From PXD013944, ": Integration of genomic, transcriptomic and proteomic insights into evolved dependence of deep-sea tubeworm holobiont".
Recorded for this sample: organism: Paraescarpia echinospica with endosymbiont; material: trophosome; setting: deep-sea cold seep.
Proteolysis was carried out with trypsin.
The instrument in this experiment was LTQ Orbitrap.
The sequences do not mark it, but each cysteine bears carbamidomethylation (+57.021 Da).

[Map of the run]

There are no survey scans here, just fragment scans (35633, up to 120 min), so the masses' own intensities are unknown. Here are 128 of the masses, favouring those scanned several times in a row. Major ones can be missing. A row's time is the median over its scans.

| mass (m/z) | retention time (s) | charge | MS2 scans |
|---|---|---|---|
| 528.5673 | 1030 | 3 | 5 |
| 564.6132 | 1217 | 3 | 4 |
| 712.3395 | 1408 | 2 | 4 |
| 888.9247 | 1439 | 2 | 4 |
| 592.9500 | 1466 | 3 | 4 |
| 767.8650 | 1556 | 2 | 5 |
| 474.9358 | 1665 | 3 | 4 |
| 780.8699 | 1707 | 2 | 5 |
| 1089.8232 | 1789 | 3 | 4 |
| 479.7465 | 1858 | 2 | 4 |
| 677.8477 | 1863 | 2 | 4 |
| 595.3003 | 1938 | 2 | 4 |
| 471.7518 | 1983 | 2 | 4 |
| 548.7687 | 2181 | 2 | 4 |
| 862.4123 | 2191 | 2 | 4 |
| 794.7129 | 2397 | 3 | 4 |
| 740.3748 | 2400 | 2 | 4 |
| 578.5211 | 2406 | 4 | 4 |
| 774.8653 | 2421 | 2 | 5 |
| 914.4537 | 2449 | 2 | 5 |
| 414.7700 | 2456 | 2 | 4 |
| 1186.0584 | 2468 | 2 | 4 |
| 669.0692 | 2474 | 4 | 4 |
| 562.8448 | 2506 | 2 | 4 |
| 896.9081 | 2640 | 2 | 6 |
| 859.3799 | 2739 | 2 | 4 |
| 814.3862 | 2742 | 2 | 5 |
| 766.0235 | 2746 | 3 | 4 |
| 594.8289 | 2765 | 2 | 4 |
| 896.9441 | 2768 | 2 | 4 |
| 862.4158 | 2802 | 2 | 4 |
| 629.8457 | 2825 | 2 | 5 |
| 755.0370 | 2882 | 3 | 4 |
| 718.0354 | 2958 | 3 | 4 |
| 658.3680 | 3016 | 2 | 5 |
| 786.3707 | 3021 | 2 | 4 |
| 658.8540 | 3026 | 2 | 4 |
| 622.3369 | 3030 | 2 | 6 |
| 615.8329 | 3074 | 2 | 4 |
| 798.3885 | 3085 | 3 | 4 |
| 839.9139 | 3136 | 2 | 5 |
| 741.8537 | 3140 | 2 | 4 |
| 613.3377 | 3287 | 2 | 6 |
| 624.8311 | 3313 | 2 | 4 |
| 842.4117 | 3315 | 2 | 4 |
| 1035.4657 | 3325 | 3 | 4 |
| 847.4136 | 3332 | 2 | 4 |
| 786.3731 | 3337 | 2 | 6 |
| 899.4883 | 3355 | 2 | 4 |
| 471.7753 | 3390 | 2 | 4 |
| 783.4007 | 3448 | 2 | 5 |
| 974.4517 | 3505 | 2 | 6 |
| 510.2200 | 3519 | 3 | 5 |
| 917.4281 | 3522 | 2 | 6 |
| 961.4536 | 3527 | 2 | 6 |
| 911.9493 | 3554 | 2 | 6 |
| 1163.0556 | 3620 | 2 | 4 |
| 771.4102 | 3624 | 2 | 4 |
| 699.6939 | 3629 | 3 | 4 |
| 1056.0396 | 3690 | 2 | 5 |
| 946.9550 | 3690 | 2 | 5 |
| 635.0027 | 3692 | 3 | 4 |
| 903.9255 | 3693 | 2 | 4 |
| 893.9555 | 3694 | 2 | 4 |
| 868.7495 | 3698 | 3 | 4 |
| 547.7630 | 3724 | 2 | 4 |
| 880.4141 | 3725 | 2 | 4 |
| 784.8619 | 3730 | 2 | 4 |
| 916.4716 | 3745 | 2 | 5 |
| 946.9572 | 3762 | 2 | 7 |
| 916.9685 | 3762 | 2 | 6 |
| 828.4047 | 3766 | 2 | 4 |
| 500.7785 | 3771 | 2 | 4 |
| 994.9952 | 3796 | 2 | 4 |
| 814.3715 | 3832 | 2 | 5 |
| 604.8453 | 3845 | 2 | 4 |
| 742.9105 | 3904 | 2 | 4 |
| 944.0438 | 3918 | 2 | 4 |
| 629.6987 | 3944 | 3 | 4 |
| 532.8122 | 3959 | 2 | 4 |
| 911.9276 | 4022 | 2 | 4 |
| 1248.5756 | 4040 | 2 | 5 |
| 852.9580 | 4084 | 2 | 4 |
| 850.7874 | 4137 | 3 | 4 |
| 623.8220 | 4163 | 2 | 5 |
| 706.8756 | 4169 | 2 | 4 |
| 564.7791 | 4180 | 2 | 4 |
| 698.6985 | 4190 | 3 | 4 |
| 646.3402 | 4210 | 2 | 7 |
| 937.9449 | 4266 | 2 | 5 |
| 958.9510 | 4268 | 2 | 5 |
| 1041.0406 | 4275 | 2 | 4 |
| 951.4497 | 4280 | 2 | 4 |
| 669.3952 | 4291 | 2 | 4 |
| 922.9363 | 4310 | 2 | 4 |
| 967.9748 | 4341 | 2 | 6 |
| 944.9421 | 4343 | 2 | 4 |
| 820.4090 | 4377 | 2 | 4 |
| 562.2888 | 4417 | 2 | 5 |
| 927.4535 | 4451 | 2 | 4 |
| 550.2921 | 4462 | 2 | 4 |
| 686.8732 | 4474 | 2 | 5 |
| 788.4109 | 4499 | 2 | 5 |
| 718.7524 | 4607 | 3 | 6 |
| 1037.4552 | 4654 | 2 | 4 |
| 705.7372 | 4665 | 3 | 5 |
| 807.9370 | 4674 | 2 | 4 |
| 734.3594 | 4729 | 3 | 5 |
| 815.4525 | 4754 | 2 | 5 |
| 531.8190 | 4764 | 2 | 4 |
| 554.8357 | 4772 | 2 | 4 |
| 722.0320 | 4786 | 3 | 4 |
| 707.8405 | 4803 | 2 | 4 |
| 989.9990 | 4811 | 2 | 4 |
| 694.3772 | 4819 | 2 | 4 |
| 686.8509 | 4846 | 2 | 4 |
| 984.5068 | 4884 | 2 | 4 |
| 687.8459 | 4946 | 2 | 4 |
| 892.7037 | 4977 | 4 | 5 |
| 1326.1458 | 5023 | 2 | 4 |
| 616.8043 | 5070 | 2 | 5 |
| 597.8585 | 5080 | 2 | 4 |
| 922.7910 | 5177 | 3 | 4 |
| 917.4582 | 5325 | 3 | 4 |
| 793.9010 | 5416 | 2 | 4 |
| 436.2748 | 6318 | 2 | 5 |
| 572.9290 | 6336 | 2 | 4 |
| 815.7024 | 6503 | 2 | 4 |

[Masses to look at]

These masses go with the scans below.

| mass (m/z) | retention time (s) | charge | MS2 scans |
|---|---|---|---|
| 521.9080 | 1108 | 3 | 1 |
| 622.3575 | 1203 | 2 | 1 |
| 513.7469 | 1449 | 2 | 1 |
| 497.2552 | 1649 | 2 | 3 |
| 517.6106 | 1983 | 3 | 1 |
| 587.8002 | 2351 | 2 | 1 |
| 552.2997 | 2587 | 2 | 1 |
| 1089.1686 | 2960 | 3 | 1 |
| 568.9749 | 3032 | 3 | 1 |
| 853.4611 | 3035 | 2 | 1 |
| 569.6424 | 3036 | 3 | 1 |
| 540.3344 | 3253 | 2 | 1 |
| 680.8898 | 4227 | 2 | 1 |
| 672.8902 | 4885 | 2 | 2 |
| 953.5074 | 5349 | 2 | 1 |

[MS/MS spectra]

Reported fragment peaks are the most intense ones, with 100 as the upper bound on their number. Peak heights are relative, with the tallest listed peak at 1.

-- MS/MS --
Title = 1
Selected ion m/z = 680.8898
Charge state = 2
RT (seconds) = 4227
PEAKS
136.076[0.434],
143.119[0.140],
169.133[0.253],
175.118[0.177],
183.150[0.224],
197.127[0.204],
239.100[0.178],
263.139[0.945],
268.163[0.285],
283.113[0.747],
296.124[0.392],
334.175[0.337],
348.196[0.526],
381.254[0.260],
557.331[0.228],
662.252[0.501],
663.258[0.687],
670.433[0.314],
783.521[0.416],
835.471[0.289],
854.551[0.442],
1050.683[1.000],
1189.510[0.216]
Proposed sequence: M[Oxidation]YPVALILAPTR
Probability correct: 99%
Ions assigned: y10 = 1050.683 | a2 = 283.113 | y8 = 854.551 | immonium Y = 136.076 | y7 = 783.521 | y6 = 670.433 | int. PVAL = 381.254 | y5 = 557.331 | y1 = 175.118

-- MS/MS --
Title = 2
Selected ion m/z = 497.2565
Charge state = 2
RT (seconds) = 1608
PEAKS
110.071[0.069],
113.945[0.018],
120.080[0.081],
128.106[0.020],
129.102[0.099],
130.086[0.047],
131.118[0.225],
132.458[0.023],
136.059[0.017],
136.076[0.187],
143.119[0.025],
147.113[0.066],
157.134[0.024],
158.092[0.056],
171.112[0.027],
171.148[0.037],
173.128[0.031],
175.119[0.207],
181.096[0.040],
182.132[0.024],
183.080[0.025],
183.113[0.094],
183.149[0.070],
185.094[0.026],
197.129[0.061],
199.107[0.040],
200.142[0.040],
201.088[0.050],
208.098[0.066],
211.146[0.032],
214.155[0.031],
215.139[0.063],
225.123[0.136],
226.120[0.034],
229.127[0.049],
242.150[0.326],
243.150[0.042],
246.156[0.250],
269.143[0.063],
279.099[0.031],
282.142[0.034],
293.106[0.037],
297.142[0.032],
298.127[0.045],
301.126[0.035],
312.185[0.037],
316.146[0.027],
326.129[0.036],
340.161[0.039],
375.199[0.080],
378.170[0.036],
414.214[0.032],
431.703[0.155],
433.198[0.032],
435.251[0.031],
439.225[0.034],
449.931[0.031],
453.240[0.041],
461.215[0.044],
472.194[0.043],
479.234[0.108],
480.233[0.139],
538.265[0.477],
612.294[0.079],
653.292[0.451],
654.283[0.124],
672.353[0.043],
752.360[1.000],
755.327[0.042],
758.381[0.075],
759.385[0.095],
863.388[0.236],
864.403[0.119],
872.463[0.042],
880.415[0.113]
Proposed sequence: LQVDYEAR
Probability correct: 99%
Ions assigned: y6 = 752.360 | y4 = 538.265 | y5 = 653.292 | b2 = 242.150 | y2 = 246.156 | y7-NH3 = 863.388 | y1 = 175.119 | immonium Y = 136.076 | y7-H2O 2+ = 431.703 | b2-NH3 = 225.123 | y7 = 880.415 | y3 = 375.199 | y1-NH3 = 158.092 | int. EA = 201.088 | y2-NH3 = 229.127 | a2 = 214.155 | int. DY = 279.099

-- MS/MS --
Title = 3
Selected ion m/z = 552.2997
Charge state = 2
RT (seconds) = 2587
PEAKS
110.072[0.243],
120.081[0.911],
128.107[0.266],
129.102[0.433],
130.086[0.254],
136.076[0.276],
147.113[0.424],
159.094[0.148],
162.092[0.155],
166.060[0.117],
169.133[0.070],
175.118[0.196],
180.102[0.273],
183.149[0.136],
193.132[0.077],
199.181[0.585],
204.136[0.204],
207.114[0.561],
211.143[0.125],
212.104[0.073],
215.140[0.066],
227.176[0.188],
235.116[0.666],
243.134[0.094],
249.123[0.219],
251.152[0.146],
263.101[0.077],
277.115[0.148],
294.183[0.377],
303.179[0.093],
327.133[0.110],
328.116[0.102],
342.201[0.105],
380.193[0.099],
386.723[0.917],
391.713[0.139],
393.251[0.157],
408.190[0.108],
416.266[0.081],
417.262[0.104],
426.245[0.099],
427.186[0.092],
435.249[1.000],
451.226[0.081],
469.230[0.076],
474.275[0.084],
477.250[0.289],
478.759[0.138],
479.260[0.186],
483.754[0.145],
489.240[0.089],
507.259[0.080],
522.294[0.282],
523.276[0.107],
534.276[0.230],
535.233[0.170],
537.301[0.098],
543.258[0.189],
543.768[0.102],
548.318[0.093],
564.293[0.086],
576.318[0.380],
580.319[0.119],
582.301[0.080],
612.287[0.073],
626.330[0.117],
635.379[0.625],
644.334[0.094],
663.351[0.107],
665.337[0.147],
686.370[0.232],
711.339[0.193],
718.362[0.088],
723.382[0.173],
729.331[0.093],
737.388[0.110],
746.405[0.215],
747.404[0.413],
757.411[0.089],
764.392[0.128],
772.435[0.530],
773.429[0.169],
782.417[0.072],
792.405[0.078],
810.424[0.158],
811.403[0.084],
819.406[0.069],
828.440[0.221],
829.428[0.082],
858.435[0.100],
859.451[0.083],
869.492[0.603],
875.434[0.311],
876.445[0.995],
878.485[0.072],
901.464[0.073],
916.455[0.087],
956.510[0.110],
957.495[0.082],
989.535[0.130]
Proposed sequence: FSPHLEVFK
Probability correct: 99%
Ions assigned: y7 2+ = 435.249 | y6 2+ = 386.723 | immonium F = 120.081 | b4 2+ = 235.116 | y5 = 635.379 | y7 = 869.492 | a2 = 207.114 | y6 = 772.435 | y1-H2O = 129.102 | y1 = 147.113 | int. PHLEV = 576.318 | y2 = 294.183 | int. PHLE = 477.250 | y4 = 522.294 | y1-NH3 = 130.086 | immonium H = 110.072 | b6 = 711.339 | int. HLEV = 479.260 | int. PHLEVF = 723.382 | b7 = 810.424 | y3 = 393.251 | int. HL = 251.152 | y8 2+ = 478.759 | y8 = 956.510 | int. LEV = 342.201 | y7-H2O 2+ = 426.245 | int. HLE = 380.193 | int. LE = 243.134 | b5-H2O = 564.293 | b8 = 957.495 | b5 = 582.301 | b7-H2O = 792.405 | a7 = 782.417 | int. LE-CO = 215.140

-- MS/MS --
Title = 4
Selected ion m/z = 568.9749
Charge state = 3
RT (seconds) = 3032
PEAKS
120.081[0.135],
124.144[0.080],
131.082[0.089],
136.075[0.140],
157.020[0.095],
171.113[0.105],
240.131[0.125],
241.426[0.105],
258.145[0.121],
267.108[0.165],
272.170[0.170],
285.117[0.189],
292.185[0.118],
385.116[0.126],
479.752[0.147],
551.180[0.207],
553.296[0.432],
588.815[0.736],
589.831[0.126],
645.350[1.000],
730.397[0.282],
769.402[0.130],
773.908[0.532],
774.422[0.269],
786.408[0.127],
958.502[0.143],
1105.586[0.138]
Proposed sequence: GTSGILAFTAAETGRPR
Probability correct: 99%
Ions assigned: y12 2+ = 645.350 | y11 2+ = 588.815 | y15 2+ = 773.908 | y10 2+ = 553.296 | y14 2+ = 730.397 | b4-H2O = 285.117 | y2 = 272.170 | y9 2+ = 479.752 | y9 = 958.502 | y10 = 1105.586 | immonium F = 120.081 | y7-NH3 = 769.402 | y7 = 786.408 | int. SGI-H2O = 240.131 | int. SGI = 258.145 | int. GI = 171.113 | a2 = 131.082

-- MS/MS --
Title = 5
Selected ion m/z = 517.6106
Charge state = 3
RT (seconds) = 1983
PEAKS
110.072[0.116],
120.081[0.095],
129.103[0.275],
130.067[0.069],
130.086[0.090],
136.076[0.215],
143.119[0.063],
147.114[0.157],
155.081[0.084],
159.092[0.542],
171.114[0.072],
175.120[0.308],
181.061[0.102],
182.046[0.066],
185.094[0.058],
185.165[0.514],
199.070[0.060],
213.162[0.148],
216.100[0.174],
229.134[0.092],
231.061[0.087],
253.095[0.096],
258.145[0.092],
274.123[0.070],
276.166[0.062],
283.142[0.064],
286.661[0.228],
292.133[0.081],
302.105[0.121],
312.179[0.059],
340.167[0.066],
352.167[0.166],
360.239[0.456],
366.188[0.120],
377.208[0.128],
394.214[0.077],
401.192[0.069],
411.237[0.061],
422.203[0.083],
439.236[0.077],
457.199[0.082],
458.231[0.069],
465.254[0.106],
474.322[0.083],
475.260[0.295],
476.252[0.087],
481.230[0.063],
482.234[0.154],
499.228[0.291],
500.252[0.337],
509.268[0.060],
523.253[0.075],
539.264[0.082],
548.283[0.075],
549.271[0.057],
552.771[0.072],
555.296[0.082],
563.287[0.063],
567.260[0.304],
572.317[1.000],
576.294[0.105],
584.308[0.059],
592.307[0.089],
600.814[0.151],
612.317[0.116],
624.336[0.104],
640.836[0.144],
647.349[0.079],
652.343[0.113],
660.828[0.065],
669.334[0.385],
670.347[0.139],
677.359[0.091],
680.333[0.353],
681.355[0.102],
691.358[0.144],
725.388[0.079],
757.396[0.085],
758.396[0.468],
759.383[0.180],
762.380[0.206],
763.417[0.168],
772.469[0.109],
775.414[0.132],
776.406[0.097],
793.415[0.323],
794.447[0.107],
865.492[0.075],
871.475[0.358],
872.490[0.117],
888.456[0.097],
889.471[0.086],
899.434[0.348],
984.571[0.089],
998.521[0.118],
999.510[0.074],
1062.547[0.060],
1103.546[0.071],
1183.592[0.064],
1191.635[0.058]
Proposed sequence: SQVDHIIWPDGKR
Probability correct: 99%
Ions assigned: y5 = 572.317 | immonium W = 159.092 | y6 = 758.396 | y3 = 360.239 | y7 = 871.475 | b6 = 680.333 | b7 = 793.415 | y1 = 175.120 | b5 = 567.260 | y4 = 475.260 | y5 2+ = 286.661 | b2 = 216.100 | b7-H2O = 775.414 | immonium H = 110.072 | a6 = 652.343 | b7-NH3 = 776.406 | y4-H2O 2+ = 229.134 | y8 = 984.571 | y5-NH3 = 555.296 | y4-NH3 = 458.231 | b2-NH3 = 199.070

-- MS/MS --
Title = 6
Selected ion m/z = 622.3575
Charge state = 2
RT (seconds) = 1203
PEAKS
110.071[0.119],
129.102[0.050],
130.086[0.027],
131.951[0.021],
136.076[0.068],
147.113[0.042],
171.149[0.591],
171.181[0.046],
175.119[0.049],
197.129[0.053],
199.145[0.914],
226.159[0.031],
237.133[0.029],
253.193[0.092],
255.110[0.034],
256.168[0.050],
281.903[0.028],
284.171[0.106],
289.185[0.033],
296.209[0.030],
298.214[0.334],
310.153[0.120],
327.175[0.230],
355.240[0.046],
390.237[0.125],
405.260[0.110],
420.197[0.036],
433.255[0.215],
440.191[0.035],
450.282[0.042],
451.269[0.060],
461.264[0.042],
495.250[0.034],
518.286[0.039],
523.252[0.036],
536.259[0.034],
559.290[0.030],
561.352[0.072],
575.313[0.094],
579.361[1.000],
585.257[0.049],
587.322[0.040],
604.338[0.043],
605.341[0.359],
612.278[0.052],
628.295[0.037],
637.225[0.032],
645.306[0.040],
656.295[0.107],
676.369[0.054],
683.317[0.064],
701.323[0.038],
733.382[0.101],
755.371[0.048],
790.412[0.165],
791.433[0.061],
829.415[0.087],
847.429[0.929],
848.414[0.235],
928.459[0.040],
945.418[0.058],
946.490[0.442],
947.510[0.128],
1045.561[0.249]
Proposed sequence: VVVVGGGTGGATAAK
Probability correct: 99%
Ions assigned: y11 = 847.429 | b2 = 199.145 | a2 = 171.149 | y12 = 946.490 | b3 = 298.214 | y13 = 1045.561 | y10 = 790.412 | y4 = 390.237 | y9 = 733.382 | y7 = 575.313 | y11-H2O = 829.415 | y8 = 676.369 | int. VVG = 256.168 | y1-H2O = 129.102 | y1 = 147.113 | y5 = 461.264 | y6 = 518.286 | y3 = 289.185 | y1-NH3 = 130.086

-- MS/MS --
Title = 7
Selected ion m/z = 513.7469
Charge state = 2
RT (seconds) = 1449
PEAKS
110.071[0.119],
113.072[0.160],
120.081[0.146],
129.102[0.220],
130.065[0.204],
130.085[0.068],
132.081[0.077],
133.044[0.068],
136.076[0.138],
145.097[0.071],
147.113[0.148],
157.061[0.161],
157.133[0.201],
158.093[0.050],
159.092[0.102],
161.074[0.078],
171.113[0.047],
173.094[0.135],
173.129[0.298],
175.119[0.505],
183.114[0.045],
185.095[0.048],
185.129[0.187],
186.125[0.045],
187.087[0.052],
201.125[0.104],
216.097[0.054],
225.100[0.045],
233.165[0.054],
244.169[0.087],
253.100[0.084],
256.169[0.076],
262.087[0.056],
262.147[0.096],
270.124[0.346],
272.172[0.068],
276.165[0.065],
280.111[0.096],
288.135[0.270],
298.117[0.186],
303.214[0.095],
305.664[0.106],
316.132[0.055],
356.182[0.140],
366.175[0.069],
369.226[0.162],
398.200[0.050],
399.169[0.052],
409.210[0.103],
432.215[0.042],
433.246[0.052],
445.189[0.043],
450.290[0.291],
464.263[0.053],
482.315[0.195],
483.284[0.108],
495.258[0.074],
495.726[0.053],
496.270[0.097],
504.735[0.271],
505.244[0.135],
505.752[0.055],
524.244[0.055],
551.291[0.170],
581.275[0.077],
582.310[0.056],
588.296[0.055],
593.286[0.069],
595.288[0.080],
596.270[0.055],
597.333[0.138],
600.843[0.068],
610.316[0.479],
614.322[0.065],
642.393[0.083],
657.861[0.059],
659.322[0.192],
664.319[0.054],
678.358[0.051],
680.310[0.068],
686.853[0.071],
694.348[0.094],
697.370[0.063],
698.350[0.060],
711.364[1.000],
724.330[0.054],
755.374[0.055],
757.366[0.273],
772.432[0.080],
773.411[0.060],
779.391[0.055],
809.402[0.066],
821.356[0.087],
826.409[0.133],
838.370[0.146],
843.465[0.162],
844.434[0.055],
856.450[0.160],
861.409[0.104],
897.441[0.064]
Proposed sequence: EWTCFKR
Probability correct: 99%
Ions assigned: y5 = 711.364 | y1 = 175.119 | y4 = 610.316 | y3 = 450.290 | precursor-H2O 2+ = 504.735 | a2 = 288.135 | b2-H2O = 298.117 | immonium F = 120.081 | y5 2+ = 356.182 | y4 2+ = 305.664 | immonium W = 159.092 | y2 = 303.214 | y5-NH3 = 694.348 | y4-NH3 = 593.286 | immonium C(cam) = 133.044 | y6 = 897.441 | b2 = 316.132 | b3-H2O = 399.169 | y1-NH3 = 158.093

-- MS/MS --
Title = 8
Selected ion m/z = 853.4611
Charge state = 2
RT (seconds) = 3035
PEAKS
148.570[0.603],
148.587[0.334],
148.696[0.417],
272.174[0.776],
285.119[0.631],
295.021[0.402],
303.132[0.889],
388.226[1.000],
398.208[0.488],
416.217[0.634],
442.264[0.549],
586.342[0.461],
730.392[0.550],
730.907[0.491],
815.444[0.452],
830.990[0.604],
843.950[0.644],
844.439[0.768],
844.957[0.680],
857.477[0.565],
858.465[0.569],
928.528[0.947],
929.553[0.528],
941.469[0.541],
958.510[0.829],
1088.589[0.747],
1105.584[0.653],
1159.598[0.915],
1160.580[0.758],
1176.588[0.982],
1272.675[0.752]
Proposed sequence: GTSGILAFTAAETGRPR selected as M+1
Probability correct: 90%
Ions assigned: y11-NH3 = 1159.598 | b4 = 303.132 | y9 = 958.510 | y2 = 272.174 | precursor-NH3 2+ = 844.439 | y12-NH3 = 1272.675 | y10 = 1105.584 | precursor-H2O 2+ = 843.950 | b5 = 416.217 | b4-H2O = 285.119 | b5-H2O = 398.208 | y5 = 586.342 | y16-H2O 2+ = 815.444

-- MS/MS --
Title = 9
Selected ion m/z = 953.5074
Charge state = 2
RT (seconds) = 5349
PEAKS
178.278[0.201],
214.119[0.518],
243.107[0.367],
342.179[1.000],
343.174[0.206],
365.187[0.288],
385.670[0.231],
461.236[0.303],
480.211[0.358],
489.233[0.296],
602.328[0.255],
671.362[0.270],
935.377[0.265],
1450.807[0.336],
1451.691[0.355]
Proposed sequence: VNQIGTLTETLAAIDM[Oxidation]AK selected as M+1
Probability correct: 60%
Ions assigned: b3 = 342.179 | b2 = 214.119 | int. NQ = 243.107 | y4 = 480.211 | y3 = 365.187

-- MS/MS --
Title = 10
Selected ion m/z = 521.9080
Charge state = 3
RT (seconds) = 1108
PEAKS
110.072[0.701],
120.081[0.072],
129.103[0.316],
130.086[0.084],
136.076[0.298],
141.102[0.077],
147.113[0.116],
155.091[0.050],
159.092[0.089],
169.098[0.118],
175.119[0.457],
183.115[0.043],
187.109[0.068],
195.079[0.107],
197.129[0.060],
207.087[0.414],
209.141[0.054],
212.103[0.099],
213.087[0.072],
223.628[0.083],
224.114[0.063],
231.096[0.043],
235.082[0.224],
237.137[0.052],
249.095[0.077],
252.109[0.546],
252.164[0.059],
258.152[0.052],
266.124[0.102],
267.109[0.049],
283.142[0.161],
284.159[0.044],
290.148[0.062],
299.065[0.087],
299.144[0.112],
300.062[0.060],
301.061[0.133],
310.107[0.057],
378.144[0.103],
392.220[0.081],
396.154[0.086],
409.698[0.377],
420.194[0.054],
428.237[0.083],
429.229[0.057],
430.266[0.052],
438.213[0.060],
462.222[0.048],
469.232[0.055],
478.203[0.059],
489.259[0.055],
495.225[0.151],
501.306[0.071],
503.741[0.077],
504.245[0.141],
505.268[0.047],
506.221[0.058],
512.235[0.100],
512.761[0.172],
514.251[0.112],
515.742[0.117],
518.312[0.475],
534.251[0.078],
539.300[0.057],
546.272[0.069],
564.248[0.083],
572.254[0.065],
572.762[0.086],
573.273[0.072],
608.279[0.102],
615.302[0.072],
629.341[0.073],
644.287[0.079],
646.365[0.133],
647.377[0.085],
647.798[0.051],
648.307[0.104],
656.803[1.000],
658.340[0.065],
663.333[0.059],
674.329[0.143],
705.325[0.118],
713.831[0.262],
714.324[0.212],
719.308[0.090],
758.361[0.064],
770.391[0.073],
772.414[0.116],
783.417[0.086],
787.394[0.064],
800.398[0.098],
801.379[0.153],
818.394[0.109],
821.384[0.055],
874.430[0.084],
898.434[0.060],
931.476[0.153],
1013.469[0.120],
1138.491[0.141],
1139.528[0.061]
Proposed sequence: HNPANPDWADRDR
Probability correct: 99%
Ions assigned: y11 2+ = 656.803 | immonium H = 110.072 | b2 = 252.109 | y1 = 175.119 | y6 2+ = 409.698 | y12 2+ = 713.831 | b2-NH3 = 235.082 | int. NPA = 283.142 | y6-NH3 = 801.379 | y12-NH3 2+ = 705.325 | y8 2+ = 515.742 | y6 = 818.394 | y10 2+ = 608.279 | immonium W = 159.092 | y9 2+ = 572.762 | y3 2+ = 223.628 | y9-NH3 2+ = 564.248 | y3-H2O = 428.237 | b5 = 534.251 | a2 = 224.114 | y2 = 290.148 | y3-NH3 = 429.229 | b4 = 420.194 | y11-H2O 2+ = 647.798

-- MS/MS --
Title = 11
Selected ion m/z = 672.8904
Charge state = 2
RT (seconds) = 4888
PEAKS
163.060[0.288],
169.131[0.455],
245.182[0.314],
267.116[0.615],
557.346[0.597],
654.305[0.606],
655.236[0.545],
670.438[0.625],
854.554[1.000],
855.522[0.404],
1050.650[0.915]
Proposed sequence: MYPVALILAPTR
Probability correct: 90%
Ions assigned: y8 = 854.554 | y10 = 1050.650 | y6 = 670.438 | a2 = 267.116 | y5 = 557.346

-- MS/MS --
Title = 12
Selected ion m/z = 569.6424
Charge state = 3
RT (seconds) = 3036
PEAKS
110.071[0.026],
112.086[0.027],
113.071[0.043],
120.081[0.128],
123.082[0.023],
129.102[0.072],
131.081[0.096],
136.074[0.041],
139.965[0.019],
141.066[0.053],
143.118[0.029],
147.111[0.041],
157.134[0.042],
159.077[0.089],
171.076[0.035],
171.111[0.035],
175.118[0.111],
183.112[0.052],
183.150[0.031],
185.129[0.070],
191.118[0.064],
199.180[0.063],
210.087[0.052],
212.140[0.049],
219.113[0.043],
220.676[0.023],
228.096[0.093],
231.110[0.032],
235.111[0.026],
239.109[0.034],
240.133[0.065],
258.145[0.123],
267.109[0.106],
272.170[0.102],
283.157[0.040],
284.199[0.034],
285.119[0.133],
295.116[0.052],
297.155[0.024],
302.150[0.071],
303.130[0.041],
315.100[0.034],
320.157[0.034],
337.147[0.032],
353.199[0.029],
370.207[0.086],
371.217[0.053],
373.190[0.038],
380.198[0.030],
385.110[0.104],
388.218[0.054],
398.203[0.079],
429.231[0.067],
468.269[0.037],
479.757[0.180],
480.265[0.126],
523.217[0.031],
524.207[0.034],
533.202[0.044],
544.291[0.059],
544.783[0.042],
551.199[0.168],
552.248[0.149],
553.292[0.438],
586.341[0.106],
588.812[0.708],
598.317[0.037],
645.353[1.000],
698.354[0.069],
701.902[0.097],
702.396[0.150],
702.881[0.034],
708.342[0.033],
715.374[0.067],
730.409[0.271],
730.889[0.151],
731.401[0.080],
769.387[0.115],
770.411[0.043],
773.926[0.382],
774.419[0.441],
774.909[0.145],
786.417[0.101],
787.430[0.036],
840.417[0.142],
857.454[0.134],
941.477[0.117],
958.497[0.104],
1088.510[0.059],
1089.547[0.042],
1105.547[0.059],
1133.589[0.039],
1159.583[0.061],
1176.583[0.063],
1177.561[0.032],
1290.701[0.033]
Proposed sequence: GTSGILAFTAAETGRPR selected as M+2
Probability correct: 99%
Ions assigned: y12 2+ = 645.353 | y11 2+ = 588.812 | y10 2+ = 553.292 | y15 2+ = 773.926 | y14 2+ = 730.409 | y9 2+ = 479.757 | y8-NH3 = 840.417 | y8 = 857.454 | b4-H2O = 285.119 | immonium F = 120.081 | int. SGI = 258.145 | y9-NH3 = 941.477 | y7-NH3 = 769.387 | y1 = 175.118 | y5 = 586.341 | y9 = 958.497 | y2 = 272.170 | y7 = 786.417 | y13 2+ = 701.902 | a2 = 131.081 | b3-H2O = 228.096 | b2 = 159.077 | b5-H2O = 398.203 | int. LA = 185.129 | y6-NH3 = 698.354 | y6 = 715.374 | y8 2+ = 429.231 | int. SGI-H2O = 240.133 | int. AF-CO = 191.118 | y11-NH3 = 1159.583 | y10-H2O 2+ = 544.291 | b2-H2O = 141.066 | int. AF = 219.113 | y10-NH3 2+ = 544.783 | int. LA-CO = 157.134 | b4 = 303.130 | y4-NH3 = 468.269 | int. GI = 171.111 | int. GIL = 284.199 | int. GI-CO = 143.118 | immonium R-NH3 = 112.086

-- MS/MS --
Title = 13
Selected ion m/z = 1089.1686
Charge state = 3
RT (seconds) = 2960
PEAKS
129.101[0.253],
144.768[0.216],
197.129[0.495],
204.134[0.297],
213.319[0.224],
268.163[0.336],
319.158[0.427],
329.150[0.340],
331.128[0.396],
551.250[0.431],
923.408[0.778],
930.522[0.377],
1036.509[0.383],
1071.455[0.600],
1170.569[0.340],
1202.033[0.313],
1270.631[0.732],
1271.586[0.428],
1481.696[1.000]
Proposed sequence: LTATNDVFGGSGM[Oxidation]ADDSKPNPHLGESVTMDGK selected as M+1
Probability correct: 85%
Ions assigned: y14 = 1481.696 | y9 = 923.408 | y12 = 1270.631 | b2-H2O = 197.129 | y5 = 551.250 | y3 = 319.158 | y10 = 1036.509 | b3-H2O = 268.163 | y24 2+ = 1202.033 | y2 = 204.134 | y1-H2O = 129.101

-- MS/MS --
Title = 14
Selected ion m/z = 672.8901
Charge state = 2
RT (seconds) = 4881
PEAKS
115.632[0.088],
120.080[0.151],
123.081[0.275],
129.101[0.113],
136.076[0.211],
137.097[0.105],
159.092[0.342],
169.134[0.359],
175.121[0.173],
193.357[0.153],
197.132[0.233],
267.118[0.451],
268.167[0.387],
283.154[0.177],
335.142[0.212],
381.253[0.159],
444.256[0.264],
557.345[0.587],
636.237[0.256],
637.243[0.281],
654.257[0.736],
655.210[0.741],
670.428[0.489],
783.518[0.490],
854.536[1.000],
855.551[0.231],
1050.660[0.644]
Same precursor as scan 11 and at about the same time. Shared peaks include that scan's y5, y6, y8 and y10.
Proposed sequence: MYPVALILAPTR
Probability correct: 99%
Ions assigned: y8 = 854.536 | y10 = 1050.660 | y5 = 557.345 | y7 = 783.518 | y6 = 670.428 | a2 = 267.118 | int. PVA = 268.167 | y4 = 444.256 | immonium Y = 136.076 | y1 = 175.121 | int. PVAL = 381.253

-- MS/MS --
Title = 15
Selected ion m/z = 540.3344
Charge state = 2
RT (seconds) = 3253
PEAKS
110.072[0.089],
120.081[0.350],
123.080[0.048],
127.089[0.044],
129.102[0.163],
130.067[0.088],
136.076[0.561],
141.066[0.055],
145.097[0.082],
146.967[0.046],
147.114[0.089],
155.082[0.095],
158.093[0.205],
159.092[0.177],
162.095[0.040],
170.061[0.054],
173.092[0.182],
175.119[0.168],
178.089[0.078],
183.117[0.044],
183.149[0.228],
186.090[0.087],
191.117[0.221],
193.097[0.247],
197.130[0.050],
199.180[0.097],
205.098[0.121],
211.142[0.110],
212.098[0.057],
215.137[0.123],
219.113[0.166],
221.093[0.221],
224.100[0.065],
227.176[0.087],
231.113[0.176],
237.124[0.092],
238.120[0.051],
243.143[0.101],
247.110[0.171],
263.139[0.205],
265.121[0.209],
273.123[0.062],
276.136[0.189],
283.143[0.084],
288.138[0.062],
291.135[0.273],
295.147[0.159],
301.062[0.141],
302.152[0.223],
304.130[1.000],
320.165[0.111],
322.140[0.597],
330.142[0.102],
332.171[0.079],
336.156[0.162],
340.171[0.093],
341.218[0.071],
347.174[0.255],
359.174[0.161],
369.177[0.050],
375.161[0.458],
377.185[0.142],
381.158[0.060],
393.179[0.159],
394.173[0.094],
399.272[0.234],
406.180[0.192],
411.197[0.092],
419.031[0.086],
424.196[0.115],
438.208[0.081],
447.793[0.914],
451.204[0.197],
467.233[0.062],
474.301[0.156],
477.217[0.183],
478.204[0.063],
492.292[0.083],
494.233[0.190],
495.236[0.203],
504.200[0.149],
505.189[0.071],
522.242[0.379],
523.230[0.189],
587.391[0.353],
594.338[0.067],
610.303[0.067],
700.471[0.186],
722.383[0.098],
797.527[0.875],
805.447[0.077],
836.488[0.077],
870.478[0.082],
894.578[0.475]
Proposed sequence: NAPPILVSLR
Probability correct: 90%
Ions assigned: y8 2+ = 447.793 | y7 = 797.527 | y8 = 894.578 | y5 = 587.391 | y7 2+ = 399.272 | a2 = 158.093 | y6 = 700.471 | y1 = 175.119 | y4 = 474.301 | b2 = 186.090 | b3 = 283.143

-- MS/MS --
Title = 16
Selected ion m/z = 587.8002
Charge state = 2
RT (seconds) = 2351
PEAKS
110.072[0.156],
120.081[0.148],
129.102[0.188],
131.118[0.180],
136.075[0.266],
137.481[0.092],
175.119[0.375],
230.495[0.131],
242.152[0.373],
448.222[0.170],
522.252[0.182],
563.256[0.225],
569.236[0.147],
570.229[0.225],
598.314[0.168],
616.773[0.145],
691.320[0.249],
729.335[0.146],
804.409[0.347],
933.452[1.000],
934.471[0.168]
Proposed sequence: LQELQDLCR
Probability correct: 95%
Ions assigned: y7 = 933.452 | y1 = 175.119 | b2 = 242.152 | y6 = 804.409 | y5 = 691.320 | y4 = 563.256 | y8-H2O 2+ = 522.252

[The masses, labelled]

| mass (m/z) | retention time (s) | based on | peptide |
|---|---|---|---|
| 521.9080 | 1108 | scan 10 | HNPANPDWADRDR |
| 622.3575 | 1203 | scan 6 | VVVVGGGTGGATAAK |
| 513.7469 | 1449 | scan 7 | EWTCFKR |
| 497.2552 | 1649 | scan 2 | LQVDYEAR |
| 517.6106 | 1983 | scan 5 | SQVDHIIWPDGKR |
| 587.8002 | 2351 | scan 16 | LQELQDLCR |
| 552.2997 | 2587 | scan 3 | FSPHLEVFK |
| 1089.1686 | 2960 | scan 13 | LTATNDVFGGSGM[Oxidation]ADDSKPNPHLGESVTMDGK selected as M+1 |
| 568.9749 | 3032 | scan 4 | GTSGILAFTAAETGRPR |
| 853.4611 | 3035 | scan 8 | GTSGILAFTAAETGRPR selected as M+1 |
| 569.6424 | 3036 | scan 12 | GTSGILAFTAAETGRPR selected as M+2 |
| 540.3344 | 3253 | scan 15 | NAPPILVSLR |
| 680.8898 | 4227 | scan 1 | M[Oxidation]YPVALILAPTR |
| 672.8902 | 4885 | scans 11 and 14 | MYPVALILAPTR |
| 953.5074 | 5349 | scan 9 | VNQIGTLTETLAAIDM[Oxidation]AK selected as M+1 (uncertain) |